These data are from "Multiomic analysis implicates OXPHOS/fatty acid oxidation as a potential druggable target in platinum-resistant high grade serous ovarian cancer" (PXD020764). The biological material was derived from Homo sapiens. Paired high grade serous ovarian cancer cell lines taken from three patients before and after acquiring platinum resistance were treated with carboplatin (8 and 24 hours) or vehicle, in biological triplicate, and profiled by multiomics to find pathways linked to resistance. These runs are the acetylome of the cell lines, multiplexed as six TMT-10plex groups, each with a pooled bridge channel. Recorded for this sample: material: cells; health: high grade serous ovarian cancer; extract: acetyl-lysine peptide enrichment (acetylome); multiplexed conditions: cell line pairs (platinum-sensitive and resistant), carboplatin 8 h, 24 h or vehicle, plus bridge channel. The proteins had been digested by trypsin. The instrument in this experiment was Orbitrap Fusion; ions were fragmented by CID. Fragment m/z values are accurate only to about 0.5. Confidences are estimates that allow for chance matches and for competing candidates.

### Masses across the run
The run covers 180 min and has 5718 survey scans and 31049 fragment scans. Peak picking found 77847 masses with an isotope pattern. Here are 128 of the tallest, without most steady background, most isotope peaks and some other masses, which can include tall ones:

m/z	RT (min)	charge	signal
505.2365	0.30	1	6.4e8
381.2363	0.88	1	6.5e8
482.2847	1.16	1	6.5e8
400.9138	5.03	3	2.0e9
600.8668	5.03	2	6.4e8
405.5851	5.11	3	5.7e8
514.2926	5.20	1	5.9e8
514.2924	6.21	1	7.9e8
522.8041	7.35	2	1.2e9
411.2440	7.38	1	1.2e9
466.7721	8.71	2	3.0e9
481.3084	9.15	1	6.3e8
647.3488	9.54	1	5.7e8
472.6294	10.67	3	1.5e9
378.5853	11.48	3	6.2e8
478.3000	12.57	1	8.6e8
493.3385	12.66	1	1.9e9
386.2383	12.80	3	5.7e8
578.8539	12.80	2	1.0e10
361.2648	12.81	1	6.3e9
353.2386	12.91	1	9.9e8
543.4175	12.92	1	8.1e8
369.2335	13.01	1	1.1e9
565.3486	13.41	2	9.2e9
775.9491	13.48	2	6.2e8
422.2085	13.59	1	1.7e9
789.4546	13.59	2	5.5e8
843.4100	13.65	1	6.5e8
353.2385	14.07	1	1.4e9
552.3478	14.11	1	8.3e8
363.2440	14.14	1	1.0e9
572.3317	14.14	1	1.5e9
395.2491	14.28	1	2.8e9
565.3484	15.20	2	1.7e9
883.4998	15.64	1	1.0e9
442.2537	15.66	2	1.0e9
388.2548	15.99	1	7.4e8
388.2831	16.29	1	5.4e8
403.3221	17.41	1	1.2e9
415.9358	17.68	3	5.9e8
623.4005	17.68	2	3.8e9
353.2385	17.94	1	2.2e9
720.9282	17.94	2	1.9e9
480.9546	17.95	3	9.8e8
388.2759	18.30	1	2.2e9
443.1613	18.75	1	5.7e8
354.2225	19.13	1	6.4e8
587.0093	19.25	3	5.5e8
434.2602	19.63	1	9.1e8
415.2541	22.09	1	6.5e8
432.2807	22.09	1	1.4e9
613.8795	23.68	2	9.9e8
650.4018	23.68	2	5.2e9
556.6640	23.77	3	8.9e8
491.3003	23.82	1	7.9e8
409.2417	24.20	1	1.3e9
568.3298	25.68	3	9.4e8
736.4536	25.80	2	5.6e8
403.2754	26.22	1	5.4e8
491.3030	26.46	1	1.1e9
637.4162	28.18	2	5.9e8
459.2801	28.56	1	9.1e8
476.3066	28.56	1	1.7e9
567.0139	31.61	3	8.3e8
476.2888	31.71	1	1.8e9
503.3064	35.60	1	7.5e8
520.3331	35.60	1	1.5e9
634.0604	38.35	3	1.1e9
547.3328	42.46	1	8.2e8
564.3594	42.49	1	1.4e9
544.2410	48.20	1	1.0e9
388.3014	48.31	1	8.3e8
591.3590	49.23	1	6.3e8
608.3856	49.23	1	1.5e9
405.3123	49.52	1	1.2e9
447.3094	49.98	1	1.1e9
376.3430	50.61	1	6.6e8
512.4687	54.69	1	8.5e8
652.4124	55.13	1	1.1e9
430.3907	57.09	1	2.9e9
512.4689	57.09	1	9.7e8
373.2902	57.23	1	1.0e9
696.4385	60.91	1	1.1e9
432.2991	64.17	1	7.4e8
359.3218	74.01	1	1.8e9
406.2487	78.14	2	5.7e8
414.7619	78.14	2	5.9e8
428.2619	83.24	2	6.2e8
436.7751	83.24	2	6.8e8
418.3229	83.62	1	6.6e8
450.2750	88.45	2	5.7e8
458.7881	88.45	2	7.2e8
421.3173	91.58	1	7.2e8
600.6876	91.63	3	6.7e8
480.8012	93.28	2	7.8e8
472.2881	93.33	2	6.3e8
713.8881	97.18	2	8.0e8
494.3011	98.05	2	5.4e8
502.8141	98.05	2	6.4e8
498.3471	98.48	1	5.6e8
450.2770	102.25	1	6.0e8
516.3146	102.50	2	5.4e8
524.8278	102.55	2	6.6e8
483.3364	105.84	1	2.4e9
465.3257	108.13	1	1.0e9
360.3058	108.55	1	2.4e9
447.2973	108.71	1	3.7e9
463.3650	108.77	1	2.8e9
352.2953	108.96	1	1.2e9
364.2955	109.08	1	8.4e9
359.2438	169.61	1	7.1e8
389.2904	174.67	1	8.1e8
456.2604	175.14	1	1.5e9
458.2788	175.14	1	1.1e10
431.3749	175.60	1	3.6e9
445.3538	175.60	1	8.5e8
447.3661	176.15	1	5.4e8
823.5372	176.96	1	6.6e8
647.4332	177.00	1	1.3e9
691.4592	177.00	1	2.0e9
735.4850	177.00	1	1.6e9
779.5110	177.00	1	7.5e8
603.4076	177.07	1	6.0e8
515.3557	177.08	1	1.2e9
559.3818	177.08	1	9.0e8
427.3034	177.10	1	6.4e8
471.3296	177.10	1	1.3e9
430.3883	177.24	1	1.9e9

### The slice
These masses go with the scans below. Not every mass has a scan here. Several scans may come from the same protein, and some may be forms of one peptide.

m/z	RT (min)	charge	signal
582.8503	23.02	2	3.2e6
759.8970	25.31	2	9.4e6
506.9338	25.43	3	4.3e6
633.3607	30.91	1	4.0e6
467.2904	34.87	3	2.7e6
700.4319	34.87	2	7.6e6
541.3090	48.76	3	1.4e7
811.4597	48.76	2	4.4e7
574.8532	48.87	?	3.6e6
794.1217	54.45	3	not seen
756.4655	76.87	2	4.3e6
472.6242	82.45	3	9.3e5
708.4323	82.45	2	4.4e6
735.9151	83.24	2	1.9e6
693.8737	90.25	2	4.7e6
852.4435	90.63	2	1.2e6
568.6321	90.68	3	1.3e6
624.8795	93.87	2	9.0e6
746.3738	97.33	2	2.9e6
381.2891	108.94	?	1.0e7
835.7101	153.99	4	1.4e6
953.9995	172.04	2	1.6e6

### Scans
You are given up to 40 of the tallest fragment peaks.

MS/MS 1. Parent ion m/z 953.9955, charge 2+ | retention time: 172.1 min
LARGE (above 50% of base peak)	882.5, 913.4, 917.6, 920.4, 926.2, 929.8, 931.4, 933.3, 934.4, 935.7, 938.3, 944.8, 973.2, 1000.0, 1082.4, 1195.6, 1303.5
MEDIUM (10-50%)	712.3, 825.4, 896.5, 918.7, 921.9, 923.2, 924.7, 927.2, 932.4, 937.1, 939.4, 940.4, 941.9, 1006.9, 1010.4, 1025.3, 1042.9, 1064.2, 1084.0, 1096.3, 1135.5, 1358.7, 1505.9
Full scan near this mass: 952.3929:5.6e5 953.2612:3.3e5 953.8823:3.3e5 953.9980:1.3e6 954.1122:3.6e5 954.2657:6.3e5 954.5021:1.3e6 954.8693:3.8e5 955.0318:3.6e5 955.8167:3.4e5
Putative peptide: (tmt)-TAFYLAEFFVNEAR (prob. 90%)
Matched peaks:
m/z 1082.4: y9
m/z 882.5: y7
m/z 1195.6: y10
m/z 944.8: precursor-H2O++
m/z 896.5: b6
m/z 712.3: b4
m/z 825.4: b5
m/z 1358.7: y11

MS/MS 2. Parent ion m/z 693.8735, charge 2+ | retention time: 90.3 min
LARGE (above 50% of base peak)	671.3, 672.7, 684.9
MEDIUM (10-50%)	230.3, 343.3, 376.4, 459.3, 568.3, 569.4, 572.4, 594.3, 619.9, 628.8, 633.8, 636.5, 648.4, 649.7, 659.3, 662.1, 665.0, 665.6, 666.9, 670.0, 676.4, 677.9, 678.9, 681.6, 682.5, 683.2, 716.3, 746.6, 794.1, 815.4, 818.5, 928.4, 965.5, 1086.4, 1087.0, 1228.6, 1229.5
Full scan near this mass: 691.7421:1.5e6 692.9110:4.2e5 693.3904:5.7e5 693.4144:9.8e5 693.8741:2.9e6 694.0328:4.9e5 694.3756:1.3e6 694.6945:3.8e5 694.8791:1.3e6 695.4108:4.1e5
Putative peptide: (tmt)-ASALVFFSC(cam)R (prob. 99%)
Matched peaks:
m/z 684.9: precursor-H2O++
m/z 671.3: b5
m/z 818.5: b6
m/z 572.4: b4
m/z 716.3: y5
m/z 815.4: y6
m/z 965.5: b7
m/z 459.3: b3
m/z 928.4: y7

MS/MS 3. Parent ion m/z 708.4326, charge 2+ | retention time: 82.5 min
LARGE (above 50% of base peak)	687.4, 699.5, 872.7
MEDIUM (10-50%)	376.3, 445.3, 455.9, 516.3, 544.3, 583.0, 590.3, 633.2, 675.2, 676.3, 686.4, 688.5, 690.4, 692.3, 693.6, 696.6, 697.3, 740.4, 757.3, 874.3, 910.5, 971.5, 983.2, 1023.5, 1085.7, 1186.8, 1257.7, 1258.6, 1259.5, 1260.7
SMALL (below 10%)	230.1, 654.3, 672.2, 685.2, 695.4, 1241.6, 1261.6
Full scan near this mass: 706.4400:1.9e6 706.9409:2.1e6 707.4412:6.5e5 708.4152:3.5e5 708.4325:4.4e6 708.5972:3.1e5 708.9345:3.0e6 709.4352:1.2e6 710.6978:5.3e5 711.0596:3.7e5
Putative peptide: (tmt)-TNVPVK(ac)LFAR (prob. 99%)
Matched peaks:
m/z 872.7: y7
m/z 699.5: precursor-H2O++
m/z 544.3: b3
m/z 676.3: y5
m/z 516.3: a3
m/z 1085.7: y9
m/z 445.3: b2
m/z 910.5: b6
m/z 740.4: b5
m/z 1023.5: b7
m/z 971.5: y8
m/z 455.9: b6++
m/z 1241.6: b9

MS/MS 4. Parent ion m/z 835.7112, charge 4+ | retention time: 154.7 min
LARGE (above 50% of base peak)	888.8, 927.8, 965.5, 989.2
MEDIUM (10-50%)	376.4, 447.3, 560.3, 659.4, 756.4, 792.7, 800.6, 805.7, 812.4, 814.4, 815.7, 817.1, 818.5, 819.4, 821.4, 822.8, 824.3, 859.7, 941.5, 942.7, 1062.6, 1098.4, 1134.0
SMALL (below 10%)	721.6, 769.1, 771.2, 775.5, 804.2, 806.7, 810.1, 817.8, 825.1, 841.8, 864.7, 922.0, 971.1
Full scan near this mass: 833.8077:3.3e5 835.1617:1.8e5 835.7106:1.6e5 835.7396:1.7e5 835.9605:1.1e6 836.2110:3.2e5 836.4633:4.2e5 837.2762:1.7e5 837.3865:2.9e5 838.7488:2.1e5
Putative peptide: (tmt)-QAQILASEAEK(ac)AEQINQAAGEASAVLAK(tmt) (prob. 90%)
Matched peaks:
m/z 941.5: b7 or b15++
m/z 447.3: y2
m/z 756.4: b12++
m/z 560.3: y3
m/z 659.4: y4
m/z 1062.6: b17++

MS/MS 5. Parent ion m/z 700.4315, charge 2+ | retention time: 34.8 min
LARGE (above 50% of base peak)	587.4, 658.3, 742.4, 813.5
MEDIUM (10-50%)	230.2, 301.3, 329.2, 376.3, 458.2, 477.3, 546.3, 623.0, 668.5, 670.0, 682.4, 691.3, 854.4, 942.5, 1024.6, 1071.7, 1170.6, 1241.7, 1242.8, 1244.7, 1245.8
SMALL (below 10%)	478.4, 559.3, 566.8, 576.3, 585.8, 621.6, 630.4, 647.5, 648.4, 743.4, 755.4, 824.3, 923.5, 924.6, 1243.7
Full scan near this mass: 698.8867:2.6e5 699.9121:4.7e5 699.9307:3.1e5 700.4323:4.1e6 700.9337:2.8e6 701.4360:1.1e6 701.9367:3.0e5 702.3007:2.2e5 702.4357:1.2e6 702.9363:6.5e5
Putative peptide: (tmt)-VEEAPVK(ac)K(tmt) (prob. 99%)
Matched peaks:
m/z 742.4: y4
m/z 658.3: b4
m/z 587.4: b3
m/z 813.5: y5
m/z 1071.7: y7
m/z 458.2: b2
m/z 691.3: precursor-H2O++
m/z 376.3: y1
m/z 546.3: y2
m/z 942.5: y6
m/z 1024.6: b7
m/z 329.2: b1
m/z 854.4: b6
m/z 301.3: a1
m/z 559.3: a3
m/z 630.4: a4
m/z 743.4: y4 iso1
m/z 755.4: b5

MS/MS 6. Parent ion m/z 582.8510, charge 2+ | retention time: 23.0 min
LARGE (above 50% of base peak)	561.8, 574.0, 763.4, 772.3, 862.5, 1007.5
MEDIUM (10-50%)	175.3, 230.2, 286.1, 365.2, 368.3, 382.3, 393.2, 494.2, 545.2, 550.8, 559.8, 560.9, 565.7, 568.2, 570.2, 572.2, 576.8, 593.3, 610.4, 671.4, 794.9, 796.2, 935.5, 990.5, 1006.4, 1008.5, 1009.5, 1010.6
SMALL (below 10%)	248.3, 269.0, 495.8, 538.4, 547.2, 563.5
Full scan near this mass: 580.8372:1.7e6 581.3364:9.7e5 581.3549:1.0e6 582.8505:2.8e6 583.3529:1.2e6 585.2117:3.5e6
Putative peptide: (tmt)-YTVK(ac)VQR (prob. 99%)
Matched peaks:
m/z 574.0: precursor-H2O++
m/z 763.4: b4
m/z 772.3: y6
m/z 862.5: b5
m/z 572.2: y4
m/z 990.5: b6
m/z 393.2: b1
m/z 494.2: b2
m/z 671.4: y5
m/z 593.3: b3
m/z 382.3: b4++
m/z 365.2: a1
m/z 286.1: y2-NH3
m/z 495.8: b6++

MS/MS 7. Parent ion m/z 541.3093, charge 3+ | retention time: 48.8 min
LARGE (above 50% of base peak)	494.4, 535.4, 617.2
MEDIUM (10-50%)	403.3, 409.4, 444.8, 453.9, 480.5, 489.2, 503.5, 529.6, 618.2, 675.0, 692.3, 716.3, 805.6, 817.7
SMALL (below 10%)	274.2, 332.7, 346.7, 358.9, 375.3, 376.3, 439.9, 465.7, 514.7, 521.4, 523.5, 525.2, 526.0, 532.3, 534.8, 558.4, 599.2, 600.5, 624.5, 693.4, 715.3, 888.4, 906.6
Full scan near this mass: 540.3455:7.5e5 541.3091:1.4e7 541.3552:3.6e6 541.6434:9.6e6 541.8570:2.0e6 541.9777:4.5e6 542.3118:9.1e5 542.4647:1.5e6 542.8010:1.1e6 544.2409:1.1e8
Putative peptide: (tmt)-EK(ac)YLTVQNTVR (prob. 99%)
Matched peaks:
m/z 494.4: b6-H2O++
m/z 535.4: precursor-H2O+++
m/z 617.2: y5
m/z 453.9: b5++
m/z 489.2: y4
m/z 817.7: y7
m/z 444.8: b5-H2O++
m/z 716.3: y6
m/z 692.3: b3
m/z 403.3: b4++
m/z 503.5: b6++
m/z 675.0: b9++
m/z 618.2: y5 iso1
m/z 805.6: b4
m/z 409.4: y7++
m/z 888.4: b5-H2O
m/z 358.9: y6++
m/z 906.6: b5
m/z 558.4: b7-H2O++
m/z 375.3: y3
m/z 624.5: b8++
m/z 346.7: b3++
m/z 274.2: y2
m/z 599.2: y5-H2O
m/z 465.7: y8++
m/z 693.4: b3 iso1

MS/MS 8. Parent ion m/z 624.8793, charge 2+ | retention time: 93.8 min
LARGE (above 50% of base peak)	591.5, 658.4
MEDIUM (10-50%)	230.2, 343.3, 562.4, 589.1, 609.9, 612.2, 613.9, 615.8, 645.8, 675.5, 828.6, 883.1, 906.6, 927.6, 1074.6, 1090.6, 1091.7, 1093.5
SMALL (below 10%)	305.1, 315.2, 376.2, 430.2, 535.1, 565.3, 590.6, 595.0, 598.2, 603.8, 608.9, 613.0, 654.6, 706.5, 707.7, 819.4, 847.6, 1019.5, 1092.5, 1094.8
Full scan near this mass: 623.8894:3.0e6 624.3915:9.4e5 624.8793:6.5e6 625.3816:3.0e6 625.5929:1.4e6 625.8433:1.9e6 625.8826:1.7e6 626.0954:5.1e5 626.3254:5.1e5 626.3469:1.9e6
Putative peptide: (tmt)-LSLDK(ac)VFR (prob. 99%)
Matched peaks:
m/z 658.4: b4
m/z 591.5: y4
m/z 906.6: y7
m/z 615.8: precursor-H2O++
m/z 927.6: b6
m/z 828.6: b5
m/z 1074.6: b7
m/z 343.3: b1
m/z 706.5: y5
m/z 315.2: a1
m/z 305.1: y2-NH3
m/z 819.4: y6
m/z 430.2: b2

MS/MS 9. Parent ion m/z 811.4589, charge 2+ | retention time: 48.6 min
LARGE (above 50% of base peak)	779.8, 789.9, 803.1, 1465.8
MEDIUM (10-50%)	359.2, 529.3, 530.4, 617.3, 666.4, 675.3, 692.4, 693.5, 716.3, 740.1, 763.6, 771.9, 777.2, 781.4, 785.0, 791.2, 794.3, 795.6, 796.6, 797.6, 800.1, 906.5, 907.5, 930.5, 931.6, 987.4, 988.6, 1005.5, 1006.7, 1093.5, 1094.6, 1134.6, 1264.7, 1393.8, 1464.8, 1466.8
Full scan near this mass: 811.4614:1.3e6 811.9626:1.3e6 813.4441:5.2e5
Same neutral mass as scan 7, in a different charge state and at about the same time. Recurring here: scan 7's b3, b5, y5 and y6.
Putative peptide: (tmt)-EK(ac)YLTVQNTVR (prob. 99%)
Matched peaks:
m/z 692.4: b3
m/z 529.3: b2
m/z 359.2: b1
m/z 930.5: y8
m/z 906.5: b5
m/z 530.4: b2 iso1
m/z 988.6: b6-NH3
m/z 1005.5: b6
m/z 716.3: y6
m/z 617.3: y5
m/z 1093.5: y9
m/z 675.3: b3-NH3

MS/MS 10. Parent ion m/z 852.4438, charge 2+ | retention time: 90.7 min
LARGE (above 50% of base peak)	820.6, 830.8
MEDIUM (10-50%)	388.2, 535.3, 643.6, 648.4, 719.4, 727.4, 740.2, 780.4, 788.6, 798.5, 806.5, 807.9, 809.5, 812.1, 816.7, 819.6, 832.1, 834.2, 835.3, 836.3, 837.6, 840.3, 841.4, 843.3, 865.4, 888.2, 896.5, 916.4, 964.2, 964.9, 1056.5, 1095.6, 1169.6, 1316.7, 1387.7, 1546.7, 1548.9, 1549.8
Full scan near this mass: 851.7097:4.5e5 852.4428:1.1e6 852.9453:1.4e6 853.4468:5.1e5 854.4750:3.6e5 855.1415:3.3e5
Putative peptide: (tmt)-SAFLC(cam)GVMK(ac)TYR (prob. 99%)
Matched peaks:
m/z 843.3: precursor-H2O++
m/z 1056.5: y8
m/z 1169.6: y9
m/z 1316.7: y10
m/z 535.3: b3
m/z 896.5: y7
m/z 648.4: b4
m/z 1095.6: b8
m/z 1387.7: y11
m/z 388.2: b2
m/z 780.4: a5
m/z 865.4: b6

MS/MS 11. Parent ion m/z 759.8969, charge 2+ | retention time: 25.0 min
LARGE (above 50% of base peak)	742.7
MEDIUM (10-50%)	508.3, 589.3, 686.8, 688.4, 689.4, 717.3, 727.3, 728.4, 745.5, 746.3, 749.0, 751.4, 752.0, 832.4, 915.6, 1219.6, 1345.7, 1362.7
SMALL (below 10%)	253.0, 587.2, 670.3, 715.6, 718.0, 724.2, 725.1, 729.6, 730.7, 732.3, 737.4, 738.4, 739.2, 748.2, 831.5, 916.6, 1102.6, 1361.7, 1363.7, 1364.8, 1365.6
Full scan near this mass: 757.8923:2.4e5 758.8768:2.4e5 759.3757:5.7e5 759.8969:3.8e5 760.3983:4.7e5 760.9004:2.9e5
Putative peptide: (tmt)-ANSSVGK(ac)WQDR (prob. 90%)
Matched peaks:
m/z 751.4: precursor-H2O++
m/z 728.4: b6-NH3
m/z 745.5: b6
m/z 915.6: b7
m/z 688.4: b5
m/z 727.3: b6-H2O
m/z 589.3: b4
m/z 831.5: y6
m/z 916.6: b7 iso1
m/z 670.3: b5-H2O
m/z 587.2: y4-NH3

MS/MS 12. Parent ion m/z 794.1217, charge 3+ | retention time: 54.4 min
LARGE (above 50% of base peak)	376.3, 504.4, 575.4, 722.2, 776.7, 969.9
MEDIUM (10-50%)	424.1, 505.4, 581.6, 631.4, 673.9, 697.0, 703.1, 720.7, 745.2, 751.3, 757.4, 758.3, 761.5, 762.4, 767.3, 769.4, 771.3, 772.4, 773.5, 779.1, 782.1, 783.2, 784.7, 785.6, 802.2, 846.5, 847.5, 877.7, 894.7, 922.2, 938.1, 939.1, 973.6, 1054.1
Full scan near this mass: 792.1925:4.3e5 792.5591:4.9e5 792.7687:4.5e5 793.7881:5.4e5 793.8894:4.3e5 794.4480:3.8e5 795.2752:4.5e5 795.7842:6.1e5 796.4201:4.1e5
Putative peptide: no confident match

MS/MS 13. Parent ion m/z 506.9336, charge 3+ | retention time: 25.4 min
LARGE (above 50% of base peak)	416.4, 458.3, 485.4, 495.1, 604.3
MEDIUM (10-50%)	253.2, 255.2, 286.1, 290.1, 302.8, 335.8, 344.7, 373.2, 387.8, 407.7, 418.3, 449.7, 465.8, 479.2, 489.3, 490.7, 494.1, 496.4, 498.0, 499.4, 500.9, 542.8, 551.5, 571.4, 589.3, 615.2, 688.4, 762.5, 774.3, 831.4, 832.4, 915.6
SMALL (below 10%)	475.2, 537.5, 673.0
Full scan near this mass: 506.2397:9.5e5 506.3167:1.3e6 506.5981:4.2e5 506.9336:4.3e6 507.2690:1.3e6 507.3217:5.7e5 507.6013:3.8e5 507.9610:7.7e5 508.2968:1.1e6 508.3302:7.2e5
Same neutral mass as scan 11, at another charge and at about the same time. Recurring here: that scan's b4, b5, b7 and y6.
Putative peptide: (tmt)-ANSSVGK(ac)WQDR (prob. 99%)
Matched peaks:
m/z 458.3: b7++
m/z 416.4: y6++
m/z 604.3: y4
m/z 831.4: y6
m/z 551.5: b8++
m/z 688.4: b5
m/z 418.3: y3
m/z 335.8: b5-H2O++
m/z 500.9: precursor-H2O+++
m/z 465.8: y7++
m/z 589.3: b4
m/z 571.4: b4-H2O
m/z 290.1: y2
m/z 915.6: b7
m/z 387.8: y5++
m/z 302.8: y4++
m/z 542.8: b8-NH3++ or b8-H2O++
m/z 373.2: b6++
m/z 449.7: b7-NH3++ or b7-H2O++
m/z 774.3: y5
m/z 832.4: y6 iso1
m/z 344.7: b5++
m/z 673.0: b10++

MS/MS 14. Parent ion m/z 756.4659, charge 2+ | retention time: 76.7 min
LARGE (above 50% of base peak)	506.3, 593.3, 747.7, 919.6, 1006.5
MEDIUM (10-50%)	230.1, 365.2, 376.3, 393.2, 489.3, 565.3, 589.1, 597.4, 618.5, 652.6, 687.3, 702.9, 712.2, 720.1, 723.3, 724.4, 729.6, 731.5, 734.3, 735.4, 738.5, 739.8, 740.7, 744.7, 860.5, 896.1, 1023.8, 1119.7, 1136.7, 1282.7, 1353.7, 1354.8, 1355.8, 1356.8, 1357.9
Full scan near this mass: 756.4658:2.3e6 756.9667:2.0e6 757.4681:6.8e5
Putative peptide: (tmt)-YLSPK(ac)YIK(tmt) (prob. 99%)
Matched peaks:
m/z 919.6: y5
m/z 593.3: b3
m/z 1006.5: y6
m/z 747.7: precursor-H2O++
m/z 506.3: b2
m/z 393.2: b1
m/z 376.3: y1
m/z 1119.7: y7
m/z 652.6: y3
m/z 489.3: y2
m/z 1136.7: b7
m/z 860.5: b5
m/z 365.2: a1
m/z 565.3: a3

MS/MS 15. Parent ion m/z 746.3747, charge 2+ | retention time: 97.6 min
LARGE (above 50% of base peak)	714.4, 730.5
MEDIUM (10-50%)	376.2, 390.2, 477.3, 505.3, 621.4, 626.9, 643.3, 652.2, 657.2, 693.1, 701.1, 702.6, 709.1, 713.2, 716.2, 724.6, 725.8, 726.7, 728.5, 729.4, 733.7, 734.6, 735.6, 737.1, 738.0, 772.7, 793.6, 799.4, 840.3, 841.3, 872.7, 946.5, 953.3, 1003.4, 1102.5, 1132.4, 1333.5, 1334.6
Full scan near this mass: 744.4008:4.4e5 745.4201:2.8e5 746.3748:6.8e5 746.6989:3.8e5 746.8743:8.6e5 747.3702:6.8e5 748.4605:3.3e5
Putative peptide: (tmt)-C(cam)VYFFWQGR (prob. 99%)
Matched peaks:
m/z 946.5: b5
m/z 1003.4: y7
m/z 799.4: b4
m/z 652.2: b3
m/z 390.2: b1
m/z 1102.5: y8
m/z 840.3: y6
m/z 1132.4: b6

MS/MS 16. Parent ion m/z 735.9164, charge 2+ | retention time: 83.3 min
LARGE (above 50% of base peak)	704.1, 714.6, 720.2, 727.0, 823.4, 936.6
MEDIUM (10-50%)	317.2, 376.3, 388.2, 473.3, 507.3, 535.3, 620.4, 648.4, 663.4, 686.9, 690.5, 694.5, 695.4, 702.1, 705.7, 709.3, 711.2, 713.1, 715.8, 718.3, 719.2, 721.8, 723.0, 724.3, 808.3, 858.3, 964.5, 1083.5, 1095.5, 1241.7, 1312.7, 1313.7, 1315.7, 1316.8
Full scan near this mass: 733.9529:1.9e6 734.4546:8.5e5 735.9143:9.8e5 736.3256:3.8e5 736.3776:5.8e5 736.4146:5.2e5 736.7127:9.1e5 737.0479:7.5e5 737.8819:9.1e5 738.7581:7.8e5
Compared with scan 10, this peptide measures about 233.05 Da lighter. Shared peaks include that scan's b2, b3, b4 and b8. Shifted by that mass: scan 10's y7 to 663.4 (y4 here), y8 to 823.4 (y5 here), y9 to 936.6 (y6 here), y10 to 1083.5 (y7 here).
Putative peptide: (tmt)-SAFLC(cam)GVMK(tmt) (prob. 99%)
Matched peaks:
m/z 727.0: precursor-H2O++
m/z 936.6: y6
m/z 823.4: y5
m/z 507.3: y2 or a3
m/z 376.3: y1
m/z 648.4: b4
m/z 663.4: y4
m/z 535.3: b3
m/z 1083.5: y7
m/z 964.5: b7
m/z 808.3: b5
m/z 388.2: b2
m/z 317.2: b1
m/z 1095.5: b8
m/z 620.4: a4

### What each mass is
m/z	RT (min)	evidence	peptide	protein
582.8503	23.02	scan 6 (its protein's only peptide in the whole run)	(tmt)-YTVK(ac)VQR	ATM (rests on one peptide)
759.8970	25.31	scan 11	(tmt)-ANSSVGK(ac)WQDR	FIP1L1
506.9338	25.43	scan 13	(tmt)-ANSSVGK(ac)WQDR	FIP1L1
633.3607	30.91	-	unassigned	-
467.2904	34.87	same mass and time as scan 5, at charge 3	(tmt)-VEEAPVK(ac)K(tmt)	BOD1L1
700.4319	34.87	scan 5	(tmt)-VEEAPVK(ac)K(tmt)	BOD1L1
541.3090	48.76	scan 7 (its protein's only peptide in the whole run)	(tmt)-EK(ac)YLTVQNTVR	ACOT9 (rests on one peptide)
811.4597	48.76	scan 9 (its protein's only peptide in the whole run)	(tmt)-EK(ac)YLTVQNTVR	ACOT9 (rests on one peptide)
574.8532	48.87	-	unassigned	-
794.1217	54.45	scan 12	unassigned	-
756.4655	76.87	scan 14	(tmt)-YLSPK(ac)YIK(tmt)	EIF4A1
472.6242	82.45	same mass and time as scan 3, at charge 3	(tmt)-TNVPVK(ac)LFAR	RALY
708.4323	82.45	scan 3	(tmt)-TNVPVK(ac)LFAR	RALY
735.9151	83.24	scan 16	(tmt)-SAFLC(cam)GVMK(tmt)	SYNCRIP (or a close relative)
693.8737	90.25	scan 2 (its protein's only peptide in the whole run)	(tmt)-ASALVFFSC(cam)R	NAGA (rests on one peptide)
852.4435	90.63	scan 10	(tmt)-SAFLC(cam)GVMK(ac)TYR	SYNCRIP (or a close relative)
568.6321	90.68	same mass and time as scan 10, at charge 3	(tmt)-SAFLC(cam)GVMK(ac)TYR	SYNCRIP (or a close relative)
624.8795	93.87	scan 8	(tmt)-LSLDK(ac)VFR	STOML2
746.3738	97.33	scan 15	(tmt)-C(cam)VYFFWQGR	SVIL
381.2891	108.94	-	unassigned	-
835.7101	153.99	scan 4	(tmt)-QAQILASEAEK(ac)AEQINQAAGEASAVLAK(tmt)	STOML2
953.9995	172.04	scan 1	(tmt)-TAFYLAEFFVNEAR	GGH

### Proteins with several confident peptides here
- Scans 4 and 8: 2 peptides of Stomatin-like protein 2, mitochondrial (STOML2, Q9UJZ1). These scans cover residues 141-148 and 223-250 of its 356 residues.
- Scans 10 and 16: 2 peptides of Heterogeneous nuclear ribonucleoprotein Q (SYNCRIP, O60506). These scans cover residues 92-103 of its 623 residues. Each could also come from a close relative.